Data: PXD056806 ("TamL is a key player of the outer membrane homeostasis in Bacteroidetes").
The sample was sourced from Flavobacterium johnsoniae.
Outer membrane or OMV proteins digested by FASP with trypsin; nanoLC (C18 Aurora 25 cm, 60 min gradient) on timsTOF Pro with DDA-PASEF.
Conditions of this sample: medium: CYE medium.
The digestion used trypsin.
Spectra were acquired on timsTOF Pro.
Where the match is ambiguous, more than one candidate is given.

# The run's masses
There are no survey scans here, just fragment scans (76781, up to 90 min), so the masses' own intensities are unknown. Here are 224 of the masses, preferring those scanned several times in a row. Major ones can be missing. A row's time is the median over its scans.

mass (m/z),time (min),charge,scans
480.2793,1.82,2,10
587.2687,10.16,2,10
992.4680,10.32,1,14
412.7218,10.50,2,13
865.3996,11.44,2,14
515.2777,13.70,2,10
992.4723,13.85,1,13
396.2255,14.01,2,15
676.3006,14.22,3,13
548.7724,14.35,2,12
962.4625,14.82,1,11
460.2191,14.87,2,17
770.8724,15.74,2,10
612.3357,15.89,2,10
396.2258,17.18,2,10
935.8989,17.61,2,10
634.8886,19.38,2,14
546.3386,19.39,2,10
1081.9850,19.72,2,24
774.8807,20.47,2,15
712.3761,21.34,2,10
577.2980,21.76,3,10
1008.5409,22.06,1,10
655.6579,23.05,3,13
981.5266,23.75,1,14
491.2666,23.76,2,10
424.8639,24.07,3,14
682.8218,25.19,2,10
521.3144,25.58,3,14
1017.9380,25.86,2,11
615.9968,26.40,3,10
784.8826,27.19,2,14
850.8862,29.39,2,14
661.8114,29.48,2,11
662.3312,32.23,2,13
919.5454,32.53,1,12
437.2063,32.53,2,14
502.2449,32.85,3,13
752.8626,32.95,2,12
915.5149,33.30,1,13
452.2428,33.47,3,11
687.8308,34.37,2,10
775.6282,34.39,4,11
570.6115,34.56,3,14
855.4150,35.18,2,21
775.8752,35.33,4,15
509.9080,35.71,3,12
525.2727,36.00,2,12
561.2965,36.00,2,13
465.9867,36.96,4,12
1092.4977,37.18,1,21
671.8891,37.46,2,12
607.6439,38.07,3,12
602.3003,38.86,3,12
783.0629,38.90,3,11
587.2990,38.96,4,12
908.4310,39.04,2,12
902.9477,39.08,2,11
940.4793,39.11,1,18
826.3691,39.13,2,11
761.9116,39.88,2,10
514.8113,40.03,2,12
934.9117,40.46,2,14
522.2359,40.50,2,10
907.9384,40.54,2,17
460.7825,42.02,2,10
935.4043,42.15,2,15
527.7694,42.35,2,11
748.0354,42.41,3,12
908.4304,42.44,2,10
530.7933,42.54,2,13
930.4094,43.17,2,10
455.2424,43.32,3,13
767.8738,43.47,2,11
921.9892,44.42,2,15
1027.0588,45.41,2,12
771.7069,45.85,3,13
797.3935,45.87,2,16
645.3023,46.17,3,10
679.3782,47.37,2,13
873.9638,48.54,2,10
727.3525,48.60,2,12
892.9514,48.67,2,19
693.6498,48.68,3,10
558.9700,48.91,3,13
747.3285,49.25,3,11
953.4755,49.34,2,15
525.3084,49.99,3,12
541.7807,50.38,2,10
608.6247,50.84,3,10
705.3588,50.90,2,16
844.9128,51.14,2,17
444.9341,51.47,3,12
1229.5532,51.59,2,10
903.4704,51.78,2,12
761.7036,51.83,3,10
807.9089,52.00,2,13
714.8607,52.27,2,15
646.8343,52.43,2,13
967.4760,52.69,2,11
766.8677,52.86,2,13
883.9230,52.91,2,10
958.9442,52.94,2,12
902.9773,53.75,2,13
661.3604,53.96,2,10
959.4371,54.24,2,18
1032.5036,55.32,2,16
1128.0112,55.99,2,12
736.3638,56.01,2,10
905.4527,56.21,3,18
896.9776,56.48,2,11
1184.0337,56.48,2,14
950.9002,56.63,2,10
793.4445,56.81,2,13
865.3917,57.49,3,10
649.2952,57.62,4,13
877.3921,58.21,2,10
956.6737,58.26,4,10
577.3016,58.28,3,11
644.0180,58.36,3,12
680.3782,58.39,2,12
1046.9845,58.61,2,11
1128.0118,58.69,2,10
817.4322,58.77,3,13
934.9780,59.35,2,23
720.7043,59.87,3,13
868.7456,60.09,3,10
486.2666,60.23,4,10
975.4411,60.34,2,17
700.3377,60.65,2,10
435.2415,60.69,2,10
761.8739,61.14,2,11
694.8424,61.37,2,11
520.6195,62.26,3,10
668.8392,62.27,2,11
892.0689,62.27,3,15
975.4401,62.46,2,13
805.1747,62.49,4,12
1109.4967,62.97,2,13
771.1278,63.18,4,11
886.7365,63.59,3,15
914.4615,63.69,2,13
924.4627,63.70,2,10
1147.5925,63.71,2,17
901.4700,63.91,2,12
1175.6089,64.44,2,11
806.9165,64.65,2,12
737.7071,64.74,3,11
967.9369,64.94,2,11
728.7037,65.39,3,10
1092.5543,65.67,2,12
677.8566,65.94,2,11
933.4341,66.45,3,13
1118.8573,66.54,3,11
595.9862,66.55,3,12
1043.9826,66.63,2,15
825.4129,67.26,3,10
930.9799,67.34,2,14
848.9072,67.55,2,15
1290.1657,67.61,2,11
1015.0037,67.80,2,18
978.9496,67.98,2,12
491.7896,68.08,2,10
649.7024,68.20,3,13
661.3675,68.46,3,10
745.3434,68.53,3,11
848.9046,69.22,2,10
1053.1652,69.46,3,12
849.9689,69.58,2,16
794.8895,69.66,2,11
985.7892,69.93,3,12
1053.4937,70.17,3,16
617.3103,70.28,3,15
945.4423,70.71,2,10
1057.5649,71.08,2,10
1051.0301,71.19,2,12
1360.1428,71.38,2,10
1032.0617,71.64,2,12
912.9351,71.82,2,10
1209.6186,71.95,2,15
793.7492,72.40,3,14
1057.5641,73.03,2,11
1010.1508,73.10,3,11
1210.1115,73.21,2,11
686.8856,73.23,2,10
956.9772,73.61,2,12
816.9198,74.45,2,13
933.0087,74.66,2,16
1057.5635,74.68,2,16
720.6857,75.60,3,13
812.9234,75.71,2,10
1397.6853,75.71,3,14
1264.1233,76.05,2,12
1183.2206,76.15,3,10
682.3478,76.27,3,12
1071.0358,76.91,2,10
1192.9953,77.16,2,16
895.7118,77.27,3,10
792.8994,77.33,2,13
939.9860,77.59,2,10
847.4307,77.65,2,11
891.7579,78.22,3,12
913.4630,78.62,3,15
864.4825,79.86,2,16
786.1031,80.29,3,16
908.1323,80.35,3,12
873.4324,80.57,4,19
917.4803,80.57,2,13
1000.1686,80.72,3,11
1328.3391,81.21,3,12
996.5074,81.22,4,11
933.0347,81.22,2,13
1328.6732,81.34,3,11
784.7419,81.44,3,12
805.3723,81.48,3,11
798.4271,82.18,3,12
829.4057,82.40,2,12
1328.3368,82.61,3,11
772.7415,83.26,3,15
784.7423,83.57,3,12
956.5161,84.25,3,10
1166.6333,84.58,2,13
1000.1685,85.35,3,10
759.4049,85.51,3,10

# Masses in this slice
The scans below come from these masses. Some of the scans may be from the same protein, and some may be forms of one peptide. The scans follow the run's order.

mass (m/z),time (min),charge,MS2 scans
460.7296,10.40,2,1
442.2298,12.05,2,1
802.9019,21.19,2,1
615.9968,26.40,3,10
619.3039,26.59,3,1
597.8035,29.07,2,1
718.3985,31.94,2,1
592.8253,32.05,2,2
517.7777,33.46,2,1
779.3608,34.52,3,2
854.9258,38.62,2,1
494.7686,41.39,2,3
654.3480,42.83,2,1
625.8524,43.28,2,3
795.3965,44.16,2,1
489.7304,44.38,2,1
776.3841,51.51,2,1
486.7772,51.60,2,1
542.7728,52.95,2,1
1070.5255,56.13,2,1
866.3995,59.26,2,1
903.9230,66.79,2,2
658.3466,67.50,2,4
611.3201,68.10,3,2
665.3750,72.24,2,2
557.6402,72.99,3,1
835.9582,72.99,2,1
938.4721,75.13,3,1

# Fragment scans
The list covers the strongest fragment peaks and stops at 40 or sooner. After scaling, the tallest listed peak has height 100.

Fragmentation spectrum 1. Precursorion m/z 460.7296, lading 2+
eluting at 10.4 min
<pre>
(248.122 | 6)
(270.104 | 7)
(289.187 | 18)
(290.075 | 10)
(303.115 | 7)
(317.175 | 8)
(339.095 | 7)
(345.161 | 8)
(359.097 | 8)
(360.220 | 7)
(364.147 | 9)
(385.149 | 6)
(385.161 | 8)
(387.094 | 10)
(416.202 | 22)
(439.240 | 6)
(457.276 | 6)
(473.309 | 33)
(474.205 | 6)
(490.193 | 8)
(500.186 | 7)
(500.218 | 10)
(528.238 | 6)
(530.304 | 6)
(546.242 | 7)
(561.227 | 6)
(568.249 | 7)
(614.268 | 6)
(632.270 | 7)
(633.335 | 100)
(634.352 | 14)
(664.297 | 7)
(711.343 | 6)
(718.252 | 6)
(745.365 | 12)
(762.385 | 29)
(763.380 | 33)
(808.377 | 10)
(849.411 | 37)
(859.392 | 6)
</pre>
Plausible peptides: {"ASEC[Carbamidomethyl]LAAAK": "firm"}
Protein: Small ribosomal subunit protein uS7 (rpsG, A5FMY4)
Fragment annotation:
- b(3)-H2O+, 270.104
- y(3)+, 289.187
- y(6)++, 317.175
- int C[Carbamidomethyl]LA, 345.161
- y(4)+, 360.220
- y(8)-H2O++, 416.202
- y(5)+, 473.309
- int EC[Carbamidomethyl]LA, 474.205
- int SEC[Carbamidomethyl]L, 490.193
- b(5)+, 561.227
- b(6)-H2O+, 614.268
- b(6)+, 632.270
- y(6)+, 633.335
- y(7)-NH3+, 745.365
- y(7)+, 762.385
- y(8)+, 849.411

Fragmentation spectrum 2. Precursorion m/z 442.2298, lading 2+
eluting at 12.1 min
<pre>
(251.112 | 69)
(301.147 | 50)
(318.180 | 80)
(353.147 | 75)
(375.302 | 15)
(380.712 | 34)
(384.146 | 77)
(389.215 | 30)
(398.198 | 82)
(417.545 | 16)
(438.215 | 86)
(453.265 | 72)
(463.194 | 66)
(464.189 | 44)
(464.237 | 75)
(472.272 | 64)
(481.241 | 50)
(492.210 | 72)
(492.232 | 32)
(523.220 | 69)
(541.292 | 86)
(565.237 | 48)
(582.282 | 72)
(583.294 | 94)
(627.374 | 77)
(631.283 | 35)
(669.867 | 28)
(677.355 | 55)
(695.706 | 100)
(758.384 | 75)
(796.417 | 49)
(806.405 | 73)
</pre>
Plausible peptides: {"STLTYNGK": "firm"}
Protein: Hypothetical lipoprotein (Fjoh_1698, A5FJ83)
Fragment annotation:
- y(3)-NH3+, 301.147
- y(3)+, 318.180
- y(4)+, 481.241
- y(5)+, 582.282
- y(6)-H2O+, 677.355
- y(7)+, 796.417

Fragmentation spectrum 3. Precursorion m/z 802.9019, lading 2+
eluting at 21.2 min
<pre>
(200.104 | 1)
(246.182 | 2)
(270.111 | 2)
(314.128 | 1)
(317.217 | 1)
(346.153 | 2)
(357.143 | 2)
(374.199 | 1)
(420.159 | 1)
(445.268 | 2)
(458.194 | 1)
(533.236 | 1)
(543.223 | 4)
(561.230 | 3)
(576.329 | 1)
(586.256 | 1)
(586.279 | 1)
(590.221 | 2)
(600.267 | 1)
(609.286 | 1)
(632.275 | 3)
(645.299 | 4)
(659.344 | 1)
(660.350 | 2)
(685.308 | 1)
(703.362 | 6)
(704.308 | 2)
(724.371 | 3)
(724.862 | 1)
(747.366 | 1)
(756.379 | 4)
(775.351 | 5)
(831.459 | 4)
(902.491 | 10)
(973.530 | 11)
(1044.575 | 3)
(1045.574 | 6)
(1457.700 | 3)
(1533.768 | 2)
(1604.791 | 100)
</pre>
Against scan 1, the neutral mass is about 684.34 Da heavier. Recurring here: that scan's b(5)+ and b(6)+. Moved by the same mass, divided by the ion's charge: scan 1's y(3)+ to 973.530 (y(10)+ here), y(4)+ to 1044.575 (y(11)+ here), y(6)++ to 659.344 (y(13)++ here), y(8)+ to 1533.768 (y(15)+ here).
Plausible peptides: {"ASEC[Carbamidomethyl]LAAAKEEGAAVK": "firm"}
Protein: Small ribosomal subunit protein uS7 (rpsG, A5FMY4)
Fragment annotation:
- int GAA, 200.104
- y(2)+, 246.182
- b(3)-H2O+, 270.111
- y(3)+, 317.217
- y(5)+, 445.268
- a(5)+, 533.236
- b(5)-H2O+, 543.223
- b(5)+, 561.230
- b(12)-H2O++, 600.267
- b(12)++, 609.286
- b(6)+, 632.275
- y(13)++, 659.344
- b(7)-H2O+, 685.308
- y(7)+, 703.362
- y(8)+, 831.459
- y(9)+, 902.491
- y(10)+, 973.530
- y(11)+, 1044.575
- y(15)+, 1533.768
- precursor+, 1604.791

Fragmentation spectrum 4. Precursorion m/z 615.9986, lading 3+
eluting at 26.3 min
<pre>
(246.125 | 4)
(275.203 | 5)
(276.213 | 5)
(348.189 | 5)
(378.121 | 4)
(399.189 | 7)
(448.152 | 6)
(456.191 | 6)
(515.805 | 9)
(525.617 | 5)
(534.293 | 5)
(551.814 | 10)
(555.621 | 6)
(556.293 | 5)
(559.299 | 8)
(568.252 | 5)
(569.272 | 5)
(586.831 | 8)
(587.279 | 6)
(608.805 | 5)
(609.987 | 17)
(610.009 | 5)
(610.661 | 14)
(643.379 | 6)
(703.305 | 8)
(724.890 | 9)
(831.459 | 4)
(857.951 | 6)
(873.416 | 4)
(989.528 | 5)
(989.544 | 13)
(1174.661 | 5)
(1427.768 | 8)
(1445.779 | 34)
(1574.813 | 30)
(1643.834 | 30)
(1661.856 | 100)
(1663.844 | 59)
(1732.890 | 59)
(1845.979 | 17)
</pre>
Plausible peptides: {"LASEC[Carbamidomethyl]LAAAKEEGAAVKK": "firm"}
Protein: Small ribosomal subunit protein uS7 (rpsG, A5FMY4)
Fragment annotation:
- int ASEC[Carbamidomethyl], 448.152
- y(12)++, 586.831
- precursor-H2O+++, 609.987
- y(13)++, 643.379
- y(8)+, 831.459
- y(17)-H2O++, 857.951
- y(14)-H2O+, 1427.768
- y(14)+, 1445.779
- y(15)+, 1574.813
- y(16)-H2O+, 1643.834
- y(16)+, 1661.856
- y(17)+, 1732.890
- precursor+, 1845.979

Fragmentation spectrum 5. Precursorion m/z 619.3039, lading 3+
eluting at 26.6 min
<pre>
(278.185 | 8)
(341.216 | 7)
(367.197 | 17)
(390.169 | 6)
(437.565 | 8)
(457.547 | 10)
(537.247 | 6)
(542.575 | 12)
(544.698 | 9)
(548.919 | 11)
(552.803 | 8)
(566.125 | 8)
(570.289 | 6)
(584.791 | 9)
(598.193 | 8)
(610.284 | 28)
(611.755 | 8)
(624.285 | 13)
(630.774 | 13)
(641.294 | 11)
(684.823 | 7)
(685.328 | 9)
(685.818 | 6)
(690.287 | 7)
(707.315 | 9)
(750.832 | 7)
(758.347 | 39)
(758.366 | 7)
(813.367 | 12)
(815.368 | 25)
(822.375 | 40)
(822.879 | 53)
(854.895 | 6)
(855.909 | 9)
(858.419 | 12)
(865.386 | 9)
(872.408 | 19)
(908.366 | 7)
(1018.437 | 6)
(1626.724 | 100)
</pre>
Plausible peptides: {"LVQFSDQYHKNEYGK": "good"}
Protein: Uncharacterized protein (SAMN05444388_102362, A0A1M5J2P9)
Fragment annotation:
- b(3)+, 341.216
- y(3)+, 367.197
- y(5)+, 610.284
- y(10)++, 641.294
- y(12)++, 758.347
- y(13)-H2O++, 813.367
- y(13)++, 822.375
- y(13)++ isotope, 822.879
- y(7)-NH3+, 858.419
- y(13)-NH3+, 1626.724

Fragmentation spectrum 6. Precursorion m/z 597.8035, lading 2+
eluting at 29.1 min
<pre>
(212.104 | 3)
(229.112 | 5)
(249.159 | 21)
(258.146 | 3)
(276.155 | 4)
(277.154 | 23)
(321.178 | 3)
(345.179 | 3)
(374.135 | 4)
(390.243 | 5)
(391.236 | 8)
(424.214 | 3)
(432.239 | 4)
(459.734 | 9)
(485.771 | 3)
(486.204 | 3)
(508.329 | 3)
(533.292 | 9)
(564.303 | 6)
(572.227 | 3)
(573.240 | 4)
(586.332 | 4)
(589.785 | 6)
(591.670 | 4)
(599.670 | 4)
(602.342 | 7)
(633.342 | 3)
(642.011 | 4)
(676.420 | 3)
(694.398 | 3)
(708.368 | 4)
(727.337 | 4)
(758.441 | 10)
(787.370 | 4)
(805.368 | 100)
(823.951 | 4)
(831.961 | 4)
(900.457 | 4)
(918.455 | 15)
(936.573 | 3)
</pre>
Plausible peptides: {"YIIPNSDASSK": "good"}
Protein: Peptidase S41, subfamily S41A unassigned peptidases (Fjoh_0093, A5FNT1)
Fragment annotation:
- int PN, 212.104
- a(2)+, 249.159
- b(2)+, 277.154
- y(3)+, 321.178
- b(3)+, 390.243
- y(9)++, 459.734
- y(8)-H2O+, 787.370
- y(8)+, 805.368
- y(9)-H2O+, 900.457
- y(9)+, 918.455

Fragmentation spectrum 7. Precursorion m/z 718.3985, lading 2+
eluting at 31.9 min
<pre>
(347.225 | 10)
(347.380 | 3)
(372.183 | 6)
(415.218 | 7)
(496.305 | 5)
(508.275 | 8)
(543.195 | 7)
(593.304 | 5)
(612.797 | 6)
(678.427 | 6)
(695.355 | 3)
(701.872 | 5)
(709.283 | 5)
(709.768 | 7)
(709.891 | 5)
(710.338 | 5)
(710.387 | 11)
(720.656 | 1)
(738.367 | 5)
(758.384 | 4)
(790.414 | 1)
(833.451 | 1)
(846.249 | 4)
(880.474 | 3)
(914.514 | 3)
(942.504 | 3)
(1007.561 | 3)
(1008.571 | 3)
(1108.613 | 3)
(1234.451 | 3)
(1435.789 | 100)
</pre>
Plausible peptides: {"KAQTTNNAIFTVK": "firm"}
Protein: Hypothetical lipoprotein (Fjoh_1698, A5FJ83)
Fragment annotation:
- y(3)+, 347.225
- b(8)++, 415.218
- y(6)+, 678.427
- precursor-NH3++, 709.891
- b(7)+, 758.384
- a(9)+, 914.514
- b(9)+, 942.504
- y(9)+, 1007.561
- y(9)+ isotope, 1008.571
- y(10)+, 1108.613

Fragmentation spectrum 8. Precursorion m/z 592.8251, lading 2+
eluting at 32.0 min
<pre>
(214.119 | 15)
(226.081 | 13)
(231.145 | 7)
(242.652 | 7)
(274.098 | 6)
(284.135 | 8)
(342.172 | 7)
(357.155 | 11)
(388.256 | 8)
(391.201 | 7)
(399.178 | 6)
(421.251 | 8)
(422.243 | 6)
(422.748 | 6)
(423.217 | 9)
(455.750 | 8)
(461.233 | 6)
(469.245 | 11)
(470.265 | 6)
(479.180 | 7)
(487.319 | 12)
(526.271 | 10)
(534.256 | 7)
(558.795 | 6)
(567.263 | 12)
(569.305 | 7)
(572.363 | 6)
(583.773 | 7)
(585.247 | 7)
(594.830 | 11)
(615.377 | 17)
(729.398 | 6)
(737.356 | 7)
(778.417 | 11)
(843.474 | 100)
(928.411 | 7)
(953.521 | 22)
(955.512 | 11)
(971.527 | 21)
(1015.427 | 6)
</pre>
Plausible peptides: {"VNQPMQVIQK": "firm"}
Protein: Uncharacterized protein (SAMN05444388_102362, A0A1M5J2P9)
Fragment annotation:
- b(2)+, 214.119
- b(3)+, 342.172
- int QPM, 357.155
- y(3)+, 388.256
- y(7)++, 422.243
- y(4)+, 487.319
- int PMQVI, 569.305
- y(5)+, 615.377
- y(6)-NH3+, 729.398
- y(7)+, 843.474
- y(8)+, 971.527

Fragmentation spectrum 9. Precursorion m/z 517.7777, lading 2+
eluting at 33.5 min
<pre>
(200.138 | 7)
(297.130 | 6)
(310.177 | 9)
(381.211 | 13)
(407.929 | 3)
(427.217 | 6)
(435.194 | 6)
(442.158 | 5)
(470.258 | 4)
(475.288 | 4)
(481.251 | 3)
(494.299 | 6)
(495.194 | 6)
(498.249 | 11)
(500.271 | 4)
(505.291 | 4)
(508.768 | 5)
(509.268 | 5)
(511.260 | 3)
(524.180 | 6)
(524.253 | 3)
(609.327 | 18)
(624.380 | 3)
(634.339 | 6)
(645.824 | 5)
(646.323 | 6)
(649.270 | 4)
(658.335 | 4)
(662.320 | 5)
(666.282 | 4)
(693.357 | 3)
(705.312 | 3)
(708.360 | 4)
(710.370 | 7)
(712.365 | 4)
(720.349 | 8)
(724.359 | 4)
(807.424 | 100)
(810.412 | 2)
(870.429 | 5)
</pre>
Plausible peptides: {"QVPTDLAYK": "firm"}
Protein: Hypothetical lipoprotein (Fjoh_1698, A5FJ83)
Fragment annotation:
- a(2)+, 200.138
- y(2)+, 310.177
- y(3)+, 381.211
- int PTDL, 427.217
- y(4)+, 494.299
- precursor-H2O++, 508.768
- precursor-NH3++, 509.268
- y(5)+, 609.327
- y(6)-NH3+, 693.357
- b(7)-NH3+, 708.360
- y(6)+, 710.370
- y(7)+, 807.424
- b(8)-H2O+, 870.429

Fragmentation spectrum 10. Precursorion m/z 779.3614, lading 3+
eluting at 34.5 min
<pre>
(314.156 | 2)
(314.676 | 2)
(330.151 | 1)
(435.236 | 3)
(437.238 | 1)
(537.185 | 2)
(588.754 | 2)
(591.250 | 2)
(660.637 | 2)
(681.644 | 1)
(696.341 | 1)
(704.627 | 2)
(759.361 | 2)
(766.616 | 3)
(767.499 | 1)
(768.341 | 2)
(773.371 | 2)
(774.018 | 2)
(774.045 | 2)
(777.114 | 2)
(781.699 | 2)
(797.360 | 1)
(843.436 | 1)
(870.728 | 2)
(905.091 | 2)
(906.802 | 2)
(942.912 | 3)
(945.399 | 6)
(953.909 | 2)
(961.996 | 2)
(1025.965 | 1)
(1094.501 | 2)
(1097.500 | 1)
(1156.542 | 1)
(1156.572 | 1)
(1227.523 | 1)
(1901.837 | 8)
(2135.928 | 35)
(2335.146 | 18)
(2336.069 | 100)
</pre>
Plausible peptides: {"SLPHPAYSSNTHVSDMSTYNK": "tentative"}
Protein: Hypothetical lipoprotein (Fjoh_1698, A5FJ83), if the peptide is right
Fragment annotation:
- b(4)+, 435.236
- b(13)++, 696.341
- y(17)-NH3++, 942.912
- y(8)+, 945.399
- y(17)+, 1901.837
- precursor+, 2336.069

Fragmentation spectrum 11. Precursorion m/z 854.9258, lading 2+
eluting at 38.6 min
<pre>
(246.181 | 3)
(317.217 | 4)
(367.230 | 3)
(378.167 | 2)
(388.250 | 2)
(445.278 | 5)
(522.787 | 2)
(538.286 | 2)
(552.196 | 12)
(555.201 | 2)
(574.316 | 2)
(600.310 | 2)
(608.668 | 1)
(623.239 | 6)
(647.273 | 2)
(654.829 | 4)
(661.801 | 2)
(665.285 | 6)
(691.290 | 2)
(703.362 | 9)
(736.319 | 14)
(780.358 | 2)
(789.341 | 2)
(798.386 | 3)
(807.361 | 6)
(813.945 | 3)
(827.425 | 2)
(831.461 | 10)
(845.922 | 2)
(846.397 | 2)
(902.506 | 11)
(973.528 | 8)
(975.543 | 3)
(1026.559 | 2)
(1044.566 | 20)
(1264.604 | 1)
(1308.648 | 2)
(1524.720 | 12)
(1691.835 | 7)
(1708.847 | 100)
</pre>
Compared with scan 3, the neutral mass is about 104.05 Da heavier. Shared peaks include scan 3's y(2)+, y(3)+, y(5)+, y(7)+, y(8)+, y(9)+, y(10)+ and y(11)+. Moved by the same mass: scan 3's b(5)+ to 665.285 (b(6)+ here), b(6)+ to 736.319 (b(7)+ here).
Plausible peptides: {"LASEC[Trioxidation]LAAAKEEGAAVK": "good"}
Protein: Small ribosomal subunit protein uS7 (rpsG, A5FMY4)
Fragment annotation:
- y(2)+, 246.181
- y(3)+, 317.217
- y(4)+, 388.250
- y(5)+, 445.278
- y(11)++, 522.787
- b(5)+, 552.196
- y(6)+, 574.316
- b(6)-H2O+, 647.273
- y(13)++, 654.829
- b(6)+, 665.285
- y(7)+, 703.362
- b(7)+, 736.319
- b(8)-H2O+, 789.341
- y(16)++, 798.386
- b(8)+, 807.361
- y(8)+, 831.461
- precursor-H2O++, 845.922
- precursor-NH3++, 846.397
- y(9)+, 902.506
- y(10)+, 973.528
- y(11)-H2O+, 1026.559
- y(11)+, 1044.566
- y(13)+, 1308.648
- y(15)+, 1524.720
- precursor+, 1708.847

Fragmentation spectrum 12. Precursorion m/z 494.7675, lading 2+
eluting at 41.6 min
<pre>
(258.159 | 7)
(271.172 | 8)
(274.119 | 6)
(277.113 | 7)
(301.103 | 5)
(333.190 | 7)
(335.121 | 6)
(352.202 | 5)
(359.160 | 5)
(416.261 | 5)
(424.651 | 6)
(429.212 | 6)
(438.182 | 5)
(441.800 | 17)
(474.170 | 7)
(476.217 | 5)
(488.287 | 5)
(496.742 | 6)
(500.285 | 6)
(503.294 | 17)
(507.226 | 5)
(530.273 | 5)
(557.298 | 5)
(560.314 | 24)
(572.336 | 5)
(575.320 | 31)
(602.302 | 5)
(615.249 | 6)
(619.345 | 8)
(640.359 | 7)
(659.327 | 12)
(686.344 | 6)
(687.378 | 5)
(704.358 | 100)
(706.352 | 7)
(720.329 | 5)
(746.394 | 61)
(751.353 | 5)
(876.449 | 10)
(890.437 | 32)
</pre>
Plausible peptides: {"IEWGSQIR": "fair"}
Protein: Peptide chain release factor 2 (prfB, A0A1J7BT02), if the peptide is right
Fragment annotation:
- y(3)+, 416.261
- b(3)+, 429.212
- y(4)+, 503.294
- y(5)+, 560.314
- y(6)+, 746.394

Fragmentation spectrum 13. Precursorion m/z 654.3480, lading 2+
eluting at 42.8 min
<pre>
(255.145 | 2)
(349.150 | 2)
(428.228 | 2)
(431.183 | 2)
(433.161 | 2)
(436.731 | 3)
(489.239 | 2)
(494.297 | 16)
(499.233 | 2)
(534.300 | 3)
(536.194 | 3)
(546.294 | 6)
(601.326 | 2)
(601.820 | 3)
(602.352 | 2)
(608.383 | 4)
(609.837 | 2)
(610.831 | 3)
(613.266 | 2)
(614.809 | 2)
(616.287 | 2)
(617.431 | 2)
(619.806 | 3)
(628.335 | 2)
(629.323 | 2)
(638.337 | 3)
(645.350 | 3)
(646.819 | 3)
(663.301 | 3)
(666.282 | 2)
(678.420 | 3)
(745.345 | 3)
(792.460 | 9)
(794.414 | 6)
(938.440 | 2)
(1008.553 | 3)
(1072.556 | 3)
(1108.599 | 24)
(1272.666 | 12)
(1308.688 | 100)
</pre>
Plausible peptides: {"AQTTNNAIFTVK": "good"}
Protein: Hypothetical lipoprotein (Fjoh_1698, A5FJ83)
Fragment annotation:
- y(4)+, 494.297
- y(10)-NH3++, 546.294
- y(11)-H2O++, 609.837
- b(6)-NH3+, 613.266
- precursor-H2O++, 645.350
- y(6)+, 678.420
- y(7)+, 792.460
- y(10)+, 1108.599

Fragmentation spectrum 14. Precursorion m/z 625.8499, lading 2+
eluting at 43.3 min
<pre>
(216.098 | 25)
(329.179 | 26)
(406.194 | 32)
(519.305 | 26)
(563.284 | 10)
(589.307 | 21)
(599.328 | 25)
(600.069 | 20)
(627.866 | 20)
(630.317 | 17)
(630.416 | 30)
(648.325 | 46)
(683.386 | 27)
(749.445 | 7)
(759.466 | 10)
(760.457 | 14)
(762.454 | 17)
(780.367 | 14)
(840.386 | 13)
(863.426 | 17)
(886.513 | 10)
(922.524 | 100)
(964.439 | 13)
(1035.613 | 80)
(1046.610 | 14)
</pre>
Plausible peptides: {"SQLYEIELKK": "firm"}
Protein: Peptide chain release factor 2 (prfB, A0A1J7BT02)
Fragment annotation:
- b(2)+, 216.098
- b(3)+, 329.179
- y(5)+, 630.416
- y(6)+, 759.466
- b(7)+, 863.426
- y(7)+, 922.524
- y(8)+, 1035.613

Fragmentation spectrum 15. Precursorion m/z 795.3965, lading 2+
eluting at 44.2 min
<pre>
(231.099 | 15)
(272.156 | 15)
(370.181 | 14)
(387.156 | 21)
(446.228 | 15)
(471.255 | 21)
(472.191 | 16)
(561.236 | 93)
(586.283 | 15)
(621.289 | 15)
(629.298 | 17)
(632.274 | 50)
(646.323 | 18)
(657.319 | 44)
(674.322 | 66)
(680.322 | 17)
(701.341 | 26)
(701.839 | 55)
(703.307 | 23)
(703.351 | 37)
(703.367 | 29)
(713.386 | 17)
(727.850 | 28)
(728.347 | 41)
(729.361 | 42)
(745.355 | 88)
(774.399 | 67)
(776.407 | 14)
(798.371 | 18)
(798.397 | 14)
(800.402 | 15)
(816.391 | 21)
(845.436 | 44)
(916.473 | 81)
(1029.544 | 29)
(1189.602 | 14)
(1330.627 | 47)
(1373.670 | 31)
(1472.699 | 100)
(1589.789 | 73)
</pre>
Plausible peptides: {"LASEC[Carbamidomethyl]LAAAKEEGAAV": "firm"}
Protein: Small ribosomal subunit protein uS7 (rpsG, A5FMY4)
Fragment annotation:
- b(3)+, 272.156
- y(5)+, 446.228
- b(5)+, 561.236
- y(12)-H2O++, 586.283
- a(6)+, 646.323
- b(6)+, 674.322
- b(14)++, 701.341
- y(7)+, 703.367
- b(15)-H2O++, 727.850
- b(15)-NH3++, 728.347
- b(7)+, 745.355
- y(8)+, 774.399
- b(8)-H2O+, 798.371
- b(8)+, 816.391
- y(9)+, 845.436
- y(10)+, 916.473
- y(11)+, 1029.544
- y(12)+, 1189.602
- b(13)+, 1330.627
- b(15)+, 1472.699
- precursor+, 1589.789

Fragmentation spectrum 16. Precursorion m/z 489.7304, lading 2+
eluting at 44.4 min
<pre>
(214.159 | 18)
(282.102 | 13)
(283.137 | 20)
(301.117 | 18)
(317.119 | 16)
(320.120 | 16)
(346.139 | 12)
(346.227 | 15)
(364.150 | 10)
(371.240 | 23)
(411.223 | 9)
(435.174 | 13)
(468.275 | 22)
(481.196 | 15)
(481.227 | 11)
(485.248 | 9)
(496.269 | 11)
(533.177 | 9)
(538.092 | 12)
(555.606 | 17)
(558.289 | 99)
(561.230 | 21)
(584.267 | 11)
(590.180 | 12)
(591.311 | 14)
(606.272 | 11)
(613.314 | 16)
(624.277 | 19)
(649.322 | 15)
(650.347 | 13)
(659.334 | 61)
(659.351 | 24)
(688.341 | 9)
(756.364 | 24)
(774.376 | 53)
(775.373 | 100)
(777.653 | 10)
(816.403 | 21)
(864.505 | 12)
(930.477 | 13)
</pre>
Plausible peptides: {"GFDTFYTK": "firm"}
Protein: Hypothetical lipoprotein (Fjoh_1698, A5FJ83)
Fragment annotation:
- b(3)+, 320.120
- int FDT-H2O, 346.139
- int FDT, 364.150
- y(3)+, 411.223
- precursor-NH3++, 481.227
- y(4)+, 558.289
- y(5)+, 659.334
- y(6)-H2O+, 756.364
- y(6)+, 774.376

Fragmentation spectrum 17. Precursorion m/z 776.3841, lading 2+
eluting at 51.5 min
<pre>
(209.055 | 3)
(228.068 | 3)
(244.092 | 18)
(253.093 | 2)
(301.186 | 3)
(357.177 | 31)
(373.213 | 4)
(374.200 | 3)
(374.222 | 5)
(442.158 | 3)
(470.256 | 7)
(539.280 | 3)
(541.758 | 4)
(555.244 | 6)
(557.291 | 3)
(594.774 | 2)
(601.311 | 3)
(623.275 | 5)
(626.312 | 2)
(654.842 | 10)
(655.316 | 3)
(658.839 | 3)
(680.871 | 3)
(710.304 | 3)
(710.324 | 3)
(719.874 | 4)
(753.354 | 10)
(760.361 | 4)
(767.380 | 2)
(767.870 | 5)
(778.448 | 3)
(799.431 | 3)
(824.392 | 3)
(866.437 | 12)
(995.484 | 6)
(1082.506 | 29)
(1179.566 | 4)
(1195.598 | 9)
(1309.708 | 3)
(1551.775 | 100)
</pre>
Plausible peptides: {"DQILSELENHPEK": "firm"}
Protein: Putative cysteine ligase BshC (bshC, A5F9Z4)
Fragment annotation:
- b(2)+, 244.092
- b(3)+, 357.177
- y(3)+, 373.213
- b(4)+, 470.256
- b(5)-H2O+, 539.280
- y(9)++, 541.758
- b(5)+, 557.291
- y(11)++, 654.842
- y(6)+, 753.354
- precursor-H2O++, 767.380
- precursor-NH3++, 767.870
- b(7)+, 799.431
- y(7)+, 866.437
- y(8)+, 995.484
- y(9)+, 1082.506
- b(10)+, 1179.566
- y(10)+, 1195.598
- precursor+, 1551.775

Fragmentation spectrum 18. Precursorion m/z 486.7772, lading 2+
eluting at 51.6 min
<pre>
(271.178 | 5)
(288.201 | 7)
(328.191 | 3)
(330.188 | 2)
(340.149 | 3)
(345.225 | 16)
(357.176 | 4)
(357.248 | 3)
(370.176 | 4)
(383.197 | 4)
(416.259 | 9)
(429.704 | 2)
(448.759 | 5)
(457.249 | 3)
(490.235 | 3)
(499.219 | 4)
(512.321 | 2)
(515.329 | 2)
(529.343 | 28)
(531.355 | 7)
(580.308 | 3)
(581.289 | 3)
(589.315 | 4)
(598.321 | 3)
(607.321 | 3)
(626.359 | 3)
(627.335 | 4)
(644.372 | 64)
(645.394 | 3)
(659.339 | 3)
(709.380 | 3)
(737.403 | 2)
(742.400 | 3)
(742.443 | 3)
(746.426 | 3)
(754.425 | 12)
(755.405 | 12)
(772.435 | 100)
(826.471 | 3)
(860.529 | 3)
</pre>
Plausible peptides: {"SIQDLAGLR": "firm"}
Protein: ATP phosphoribosyltransferase (hisG, A0A1M5SSD8)
Fragment annotation:
- y(2)-NH3+, 271.178
- y(2)+, 288.201
- y(3)-NH3+, 328.191
- y(3)+, 345.225
- int IQD, 357.176
- y(4)+, 416.259
- y(5)-NH3+, 512.321
- y(5)+, 529.343
- y(6)-H2O+, 626.359
- y(6)-NH3+, 627.335
- y(6)+, 644.372
- y(7)-H2O+, 754.425
- y(7)-NH3+, 755.405
- y(7)+, 772.435

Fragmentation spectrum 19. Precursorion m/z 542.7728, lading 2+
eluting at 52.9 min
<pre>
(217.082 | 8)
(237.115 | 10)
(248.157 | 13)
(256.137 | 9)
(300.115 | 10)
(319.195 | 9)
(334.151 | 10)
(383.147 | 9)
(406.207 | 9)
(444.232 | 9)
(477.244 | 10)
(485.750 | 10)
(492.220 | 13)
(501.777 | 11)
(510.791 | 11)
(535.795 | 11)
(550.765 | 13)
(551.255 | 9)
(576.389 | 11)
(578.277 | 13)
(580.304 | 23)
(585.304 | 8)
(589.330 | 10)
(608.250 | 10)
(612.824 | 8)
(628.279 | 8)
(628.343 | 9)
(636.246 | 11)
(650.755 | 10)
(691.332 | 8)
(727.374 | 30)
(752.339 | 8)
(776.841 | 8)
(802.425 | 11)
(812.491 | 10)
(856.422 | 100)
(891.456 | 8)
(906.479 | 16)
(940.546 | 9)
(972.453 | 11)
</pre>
Plausible peptides: {"LDEFNFATK": "firm"}
Protein: Uncharacterized membrane-anchored protein YjiN, DUF445 family (SAMN05444388_101142, A0A1M5FWI9)
Fragment annotation:
- y(2)+, 248.157
- y(3)+, 319.195
- y(5)+, 580.304
- y(6)+, 727.374
- y(7)+, 856.422

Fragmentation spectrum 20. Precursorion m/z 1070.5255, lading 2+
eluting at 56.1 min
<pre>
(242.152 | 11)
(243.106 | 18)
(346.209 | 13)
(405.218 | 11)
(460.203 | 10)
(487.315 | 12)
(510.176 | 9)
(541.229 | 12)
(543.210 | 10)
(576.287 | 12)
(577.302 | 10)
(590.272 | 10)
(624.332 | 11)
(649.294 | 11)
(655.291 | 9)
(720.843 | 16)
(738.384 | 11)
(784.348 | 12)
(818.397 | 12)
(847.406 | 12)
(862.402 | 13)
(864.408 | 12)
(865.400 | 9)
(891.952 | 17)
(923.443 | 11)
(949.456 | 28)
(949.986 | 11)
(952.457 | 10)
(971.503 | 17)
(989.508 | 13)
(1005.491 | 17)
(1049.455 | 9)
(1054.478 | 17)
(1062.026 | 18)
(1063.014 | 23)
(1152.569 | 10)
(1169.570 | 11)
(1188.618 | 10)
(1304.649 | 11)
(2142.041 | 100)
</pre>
Plausible peptides: unassigned

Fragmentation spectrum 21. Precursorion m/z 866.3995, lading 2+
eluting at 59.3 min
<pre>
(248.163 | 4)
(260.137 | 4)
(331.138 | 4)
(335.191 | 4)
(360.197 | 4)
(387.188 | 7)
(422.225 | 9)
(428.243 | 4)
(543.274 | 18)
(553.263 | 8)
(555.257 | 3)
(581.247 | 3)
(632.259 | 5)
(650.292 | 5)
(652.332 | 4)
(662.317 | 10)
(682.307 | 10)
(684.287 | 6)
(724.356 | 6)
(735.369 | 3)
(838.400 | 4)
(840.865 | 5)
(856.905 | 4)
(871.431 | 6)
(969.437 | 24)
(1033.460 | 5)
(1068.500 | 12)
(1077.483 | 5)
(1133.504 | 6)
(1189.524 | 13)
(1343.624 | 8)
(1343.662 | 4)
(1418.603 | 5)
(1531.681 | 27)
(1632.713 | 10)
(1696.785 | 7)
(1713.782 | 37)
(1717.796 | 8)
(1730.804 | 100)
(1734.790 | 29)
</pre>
Plausible peptides: {"VTLNDGYTWEMSSTK": "firm"}
Protein: Hypothetical lipoprotein (Fjoh_1698, A5FJ83)
Fragment annotation:
- y(2)+, 248.163
- y(3)+, 335.191
- y(4)+, 422.225
- b(4)+, 428.243
- b(5)+, 543.274
- y(5)+, 553.263
- y(6)+, 682.307
- y(8)+, 969.437
- b(9)-NH3+, 1033.460
- y(10)+, 1189.524
- y(12)+, 1418.603
- y(13)+, 1531.681
- y(14)+, 1632.713

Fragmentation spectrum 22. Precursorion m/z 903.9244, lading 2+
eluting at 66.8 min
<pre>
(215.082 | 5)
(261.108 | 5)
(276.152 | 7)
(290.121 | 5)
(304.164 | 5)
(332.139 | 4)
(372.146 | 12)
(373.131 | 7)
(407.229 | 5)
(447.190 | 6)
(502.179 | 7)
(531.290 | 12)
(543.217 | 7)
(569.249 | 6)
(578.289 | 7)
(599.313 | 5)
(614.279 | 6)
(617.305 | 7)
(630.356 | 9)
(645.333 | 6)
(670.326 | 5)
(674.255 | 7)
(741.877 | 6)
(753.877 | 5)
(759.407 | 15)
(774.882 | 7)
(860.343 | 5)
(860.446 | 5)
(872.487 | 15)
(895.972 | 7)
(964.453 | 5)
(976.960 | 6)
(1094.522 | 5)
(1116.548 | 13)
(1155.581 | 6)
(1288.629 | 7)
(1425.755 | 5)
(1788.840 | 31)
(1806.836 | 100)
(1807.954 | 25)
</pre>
Plausible peptides: {"QMAGMTAEDLEVLNER": "good"}
Protein: Peptidase S41, subfamily S41A unassigned peptidases (Fjoh_0093, A5FNT1)
Fragment annotation:
- y(2)+, 304.164
- b(5)-NH3+, 502.179
- y(4)+, 531.290
- y(5)+, 630.356
- b(7)-NH3+, 674.255
- y(6)+, 759.407
- y(7)+, 872.487
- y(9)+, 1116.548
- y(11)+, 1288.629
- precursor+, 1806.836

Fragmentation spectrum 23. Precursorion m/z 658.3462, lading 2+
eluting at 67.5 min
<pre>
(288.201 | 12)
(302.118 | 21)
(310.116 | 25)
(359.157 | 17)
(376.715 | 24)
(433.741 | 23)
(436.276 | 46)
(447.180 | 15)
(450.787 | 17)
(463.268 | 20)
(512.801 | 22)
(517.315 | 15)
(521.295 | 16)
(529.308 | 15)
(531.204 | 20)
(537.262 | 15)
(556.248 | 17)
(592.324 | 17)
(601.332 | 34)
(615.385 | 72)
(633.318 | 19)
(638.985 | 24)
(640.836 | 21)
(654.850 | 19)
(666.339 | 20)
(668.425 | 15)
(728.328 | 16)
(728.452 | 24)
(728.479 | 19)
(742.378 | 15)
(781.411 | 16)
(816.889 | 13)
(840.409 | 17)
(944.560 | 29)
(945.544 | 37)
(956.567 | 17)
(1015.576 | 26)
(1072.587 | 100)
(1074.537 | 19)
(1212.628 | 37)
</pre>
Plausible peptides: {"NEGATDLVLDLR": "firm"}
Protein: Peptidase S41, subfamily S41A unassigned peptidases (Fjoh_0093, A5FNT1)
Fragment annotation:
- y(2)+, 288.201
- int EGAT, 359.157
- y(11)-H2O++, 592.324
- y(11)++, 601.332
- y(5)+, 615.385
- y(6)+, 728.479
- y(9)+, 1015.576
- y(10)+, 1072.587

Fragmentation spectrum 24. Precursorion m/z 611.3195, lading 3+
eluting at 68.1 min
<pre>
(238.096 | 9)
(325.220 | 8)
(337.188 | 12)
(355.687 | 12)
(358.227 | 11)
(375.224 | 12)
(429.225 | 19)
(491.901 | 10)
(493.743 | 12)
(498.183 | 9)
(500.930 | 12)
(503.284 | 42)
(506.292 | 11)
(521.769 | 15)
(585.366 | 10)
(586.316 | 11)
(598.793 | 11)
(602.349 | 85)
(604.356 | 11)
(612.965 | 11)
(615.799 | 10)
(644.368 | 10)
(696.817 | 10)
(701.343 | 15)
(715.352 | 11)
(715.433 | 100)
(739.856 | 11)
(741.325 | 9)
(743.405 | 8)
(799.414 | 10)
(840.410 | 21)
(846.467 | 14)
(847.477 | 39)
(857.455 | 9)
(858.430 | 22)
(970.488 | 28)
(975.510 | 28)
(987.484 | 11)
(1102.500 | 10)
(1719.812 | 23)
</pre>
Plausible peptides: {"TKLEAEANEMLVQLDK": "good"}
Protein: Hypothetical lipoprotein (Fjoh_1698, A5FJ83)
Fragment annotation:
- b(3)-H2O+, 325.220
- y(6)++, 358.227
- y(3)+, 375.224
- b(8)++, 429.225
- b(9)++, 493.743
- y(4)+, 503.284
- y(5)+, 602.349
- b(11)++, 615.799
- y(6)+, 715.433
- b(7)+, 743.405
- b(8)-NH3+, 840.410
- y(7)+, 846.467
- y(15)-NH3++, 857.455
- y(8)+, 975.510

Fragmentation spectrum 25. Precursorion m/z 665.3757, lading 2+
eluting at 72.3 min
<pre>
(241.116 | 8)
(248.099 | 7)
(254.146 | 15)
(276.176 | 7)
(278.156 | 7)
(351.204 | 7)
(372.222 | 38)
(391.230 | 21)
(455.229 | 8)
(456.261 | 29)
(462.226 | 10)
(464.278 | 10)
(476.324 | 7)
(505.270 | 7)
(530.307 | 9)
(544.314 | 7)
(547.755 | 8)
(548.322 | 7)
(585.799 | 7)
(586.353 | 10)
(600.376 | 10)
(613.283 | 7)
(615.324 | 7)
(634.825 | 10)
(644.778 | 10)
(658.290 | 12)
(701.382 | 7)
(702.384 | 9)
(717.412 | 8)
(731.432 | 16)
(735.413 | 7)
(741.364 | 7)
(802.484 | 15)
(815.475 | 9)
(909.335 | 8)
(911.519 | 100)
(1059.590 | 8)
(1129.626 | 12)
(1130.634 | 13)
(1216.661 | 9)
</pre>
Plausible peptides: {"ISAFPIDLTPQK": "firm"}
Protein: Putative cysteine ligase BshC (bshC, A5F9Z4)
Fragment annotation:
- b(3)-H2O+, 254.146
- y(3)+, 372.222
- y(8)++, 456.261
- y(5)+, 586.353
- y(6)+, 701.382
- y(8)+, 911.519
- y(10)+, 1129.626
- y(10)+ isotope, 1130.634
- y(11)+, 1216.661

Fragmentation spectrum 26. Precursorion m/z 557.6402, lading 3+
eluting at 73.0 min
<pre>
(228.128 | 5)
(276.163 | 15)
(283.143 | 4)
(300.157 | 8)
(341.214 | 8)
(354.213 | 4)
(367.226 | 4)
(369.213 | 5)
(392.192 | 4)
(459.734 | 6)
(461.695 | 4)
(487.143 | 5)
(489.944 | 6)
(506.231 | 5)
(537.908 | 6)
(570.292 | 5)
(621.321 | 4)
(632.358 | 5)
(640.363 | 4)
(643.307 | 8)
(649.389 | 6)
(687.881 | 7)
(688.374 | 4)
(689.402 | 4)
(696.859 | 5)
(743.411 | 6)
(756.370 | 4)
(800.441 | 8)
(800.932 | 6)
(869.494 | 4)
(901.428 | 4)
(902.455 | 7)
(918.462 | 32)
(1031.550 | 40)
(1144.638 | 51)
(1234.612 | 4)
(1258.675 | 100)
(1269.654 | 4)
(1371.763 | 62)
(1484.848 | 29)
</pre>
Plausible peptides: {"ADILNLLNDGKIDTR": "firm"}
Protein: Membrane associated serine protease, rhomboid family (SAMN05444388_103193, A0A1M7DN77)
Fragment annotation:
- y(2)+, 276.163
- b(3)+, 300.157
- y(8)++, 459.734
- y(11)-NH3++, 621.321
- b(12)-NH3++, 632.358
- b(6)+, 640.363
- y(6)+, 689.402
- y(14)++, 800.441
- y(8)-NH3+, 901.428
- y(8)+, 918.462
- y(9)+, 1031.550
- y(10)+, 1144.638
- y(11)+, 1258.675
- y(12)+, 1371.763
- y(13)+, 1484.848

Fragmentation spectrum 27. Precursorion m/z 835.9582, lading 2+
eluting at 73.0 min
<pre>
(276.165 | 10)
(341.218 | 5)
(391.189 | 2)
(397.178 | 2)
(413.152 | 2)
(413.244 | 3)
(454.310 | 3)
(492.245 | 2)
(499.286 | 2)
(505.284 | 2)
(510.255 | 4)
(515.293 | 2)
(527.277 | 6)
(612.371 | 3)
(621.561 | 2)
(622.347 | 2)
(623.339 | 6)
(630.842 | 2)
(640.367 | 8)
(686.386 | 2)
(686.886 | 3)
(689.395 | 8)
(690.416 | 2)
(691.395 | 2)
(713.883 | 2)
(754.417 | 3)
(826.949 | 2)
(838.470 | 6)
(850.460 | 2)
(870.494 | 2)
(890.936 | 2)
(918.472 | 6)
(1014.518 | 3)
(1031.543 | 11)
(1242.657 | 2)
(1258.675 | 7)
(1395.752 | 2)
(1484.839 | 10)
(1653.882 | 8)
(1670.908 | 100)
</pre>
Same neutral mass as scan 26, in a different charge state and at about the same time. Recurring here: scan 26's b(6)+, y(2)+, y(6)+, y(8)+, y(9)+, y(11)+ and y(13)+.
Plausible peptides: {"ADILNLLNDGKIDTR": "firm"}
Protein: Membrane associated serine protease, rhomboid family (SAMN05444388_103193, A0A1M7DN77)
Fragment annotation:
- y(2)+, 276.165
- int ILN, 341.218
- y(3)+, 391.189
- b(4)+, 413.244
- a(5)+, 499.286
- b(5)-NH3+, 510.255
- b(5)+, 527.277
- a(6)+, 612.371
- b(6)-H2O+, 622.347
- b(6)-NH3+, 623.339
- b(6)+, 640.367
- y(12)++, 686.386
- y(12)++ isotope, 686.886
- y(6)+, 689.395
- precursor-H2O++, 826.949
- b(8)-NH3+, 850.460
- y(8)+, 918.472
- y(9)-NH3+, 1014.518
- y(9)+, 1031.543
- y(11)+, 1258.675
- b(13)+, 1395.752
- y(13)+, 1484.839
- precursor+, 1670.908

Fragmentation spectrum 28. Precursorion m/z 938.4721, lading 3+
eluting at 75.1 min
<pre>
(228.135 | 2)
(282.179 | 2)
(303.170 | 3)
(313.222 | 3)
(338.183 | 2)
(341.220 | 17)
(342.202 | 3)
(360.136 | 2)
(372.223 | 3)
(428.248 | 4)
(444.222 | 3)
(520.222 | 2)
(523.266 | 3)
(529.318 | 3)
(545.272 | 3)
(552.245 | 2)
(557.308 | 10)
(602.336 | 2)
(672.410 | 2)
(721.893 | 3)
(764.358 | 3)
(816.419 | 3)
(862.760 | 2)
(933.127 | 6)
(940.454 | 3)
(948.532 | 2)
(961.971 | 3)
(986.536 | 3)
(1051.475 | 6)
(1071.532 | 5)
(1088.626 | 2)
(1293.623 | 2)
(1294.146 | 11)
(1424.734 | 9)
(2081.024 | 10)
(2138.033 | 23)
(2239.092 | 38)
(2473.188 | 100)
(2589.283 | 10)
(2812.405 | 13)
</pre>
Plausible peptides: {"NLISFTGGSSTEVDKLIGNDELGQYR": "good"}
Protein: Hypothetical lipoprotein (Fjoh_1698, A5FJ83)
Fragment annotation:
- b(2)+, 228.135
- a(3)+, 313.222
- y(2)+, 338.183
- b(3)+, 341.220
- b(4)+, 428.248
- y(4)+, 523.266
- b(5)-H2O+, 557.308
- b(16)-H2O++, 816.419
- y(24)+++, 862.760
- y(9)+, 1051.475
- b(13)+, 1293.623
- y(19)+, 2081.024
- y(20)+, 2138.033
- y(21)+, 2239.092
- y(23)+, 2473.188

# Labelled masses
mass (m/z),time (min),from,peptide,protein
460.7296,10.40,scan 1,ASEC[Carbamidomethyl]LAAAK,rpsG
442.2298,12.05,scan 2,STLTYNGK,Hypothetical lipoprotein (A5FJ83)
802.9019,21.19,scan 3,ASEC[Carbamidomethyl]LAAAKEEGAAVK,rpsG
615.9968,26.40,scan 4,LASEC[Carbamidomethyl]LAAAKEEGAAVKK,rpsG
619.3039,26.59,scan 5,LVQFSDQYHKNEYGK,Uncharacterized protein (A0A1M5J2P9)
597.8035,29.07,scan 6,YIIPNSDASSK,"Peptidase S41, subfamily S41A unassigned peptidases (A5FNT1)"
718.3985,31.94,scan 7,KAQTTNNAIFTVK,Hypothetical lipoprotein (A5FJ83)
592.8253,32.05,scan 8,VNQPMQVIQK,Uncharacterized protein (A0A1M5J2P9)
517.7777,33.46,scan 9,QVPTDLAYK,Hypothetical lipoprotein (A5FJ83)
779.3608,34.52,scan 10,SLPHPAYSSNTHVSDMSTYNK (uncertain),"Hypothetical lipoprotein (A5FJ83), if the peptide is right"
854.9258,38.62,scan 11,LASEC[Trioxidation]LAAAKEEGAAVK,rpsG
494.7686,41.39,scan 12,IEWGSQIR (uncertain),"prfB, if the peptide is right"
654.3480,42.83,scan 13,AQTTNNAIFTVK,Hypothetical lipoprotein (A5FJ83)
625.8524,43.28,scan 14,SQLYEIELKK,prfB
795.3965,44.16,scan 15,LASEC[Carbamidomethyl]LAAAKEEGAAV,rpsG
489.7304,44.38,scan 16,GFDTFYTK,Hypothetical lipoprotein (A5FJ83)
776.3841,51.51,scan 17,DQILSELENHPEK,bshC
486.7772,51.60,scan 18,SIQDLAGLR,hisG
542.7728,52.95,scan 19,LDEFNFATK,"Uncharacterized membrane-anchored protein YjiN, DUF445 family (A0A1M5FWI9)"
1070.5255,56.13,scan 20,no label,-
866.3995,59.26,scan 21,VTLNDGYTWEMSSTK,Hypothetical lipoprotein (A5FJ83)
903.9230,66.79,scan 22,QMAGMTAEDLEVLNER,"Peptidase S41, subfamily S41A unassigned peptidases (A5FNT1)"
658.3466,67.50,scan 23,NEGATDLVLDLR,"Peptidase S41, subfamily S41A unassigned peptidases (A5FNT1)"
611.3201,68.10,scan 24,TKLEAEANEMLVQLDK,Hypothetical lipoprotein (A5FJ83)
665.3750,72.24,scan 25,ISAFPIDLTPQK,bshC
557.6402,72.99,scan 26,ADILNLLNDGKIDTR,"Membrane associated serine protease, rhomboid family (A0A1M7DN77)"
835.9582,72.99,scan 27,ADILNLLNDGKIDTR,"Membrane associated serine protease, rhomboid family (A0A1M7DN77)"
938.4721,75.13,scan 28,NLISFTGGSSTEVDKLIGNDELGQYR,Hypothetical lipoprotein (A5FJ83)

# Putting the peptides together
- Scans 1, 3, 4, 11 and 15: 5 peptides of Small ribosomal subunit protein uS7 (rpsG, A5FMY4). These scans cover residues 122-139 of its 158 residues.
- Scans 2, 7, 9, 13, 16, 21, 24 and 28: 8 peptides of Hypothetical lipoprotein (Fjoh_1698, A5FJ83). These scans cover residues 66-81, 153-165, 233-256, 264-297 and 422-429 of its 439 residues. Scan 10 may belong here too.
- Scans 5 and 8: 2 peptides of Uncharacterized protein (SAMN05444388_102362, A0A1M5J2P9). These scans cover residues 72-81 and 182-196 of its 407 residues.
- Scans 6, 22 and 23: 3 peptides of Peptidase S41, subfamily S41A unassigned peptidases (Fjoh_0093, A5FNT1). These scans cover residues 143-153, 253-264 and 299-314 of its 490 residues.
- Scans 17 and 25: 2 peptides of Putative cysteine ligase BshC (bshC, A5F9Z4). These scans cover residues 307-319 and 409-420 of its 529 residues.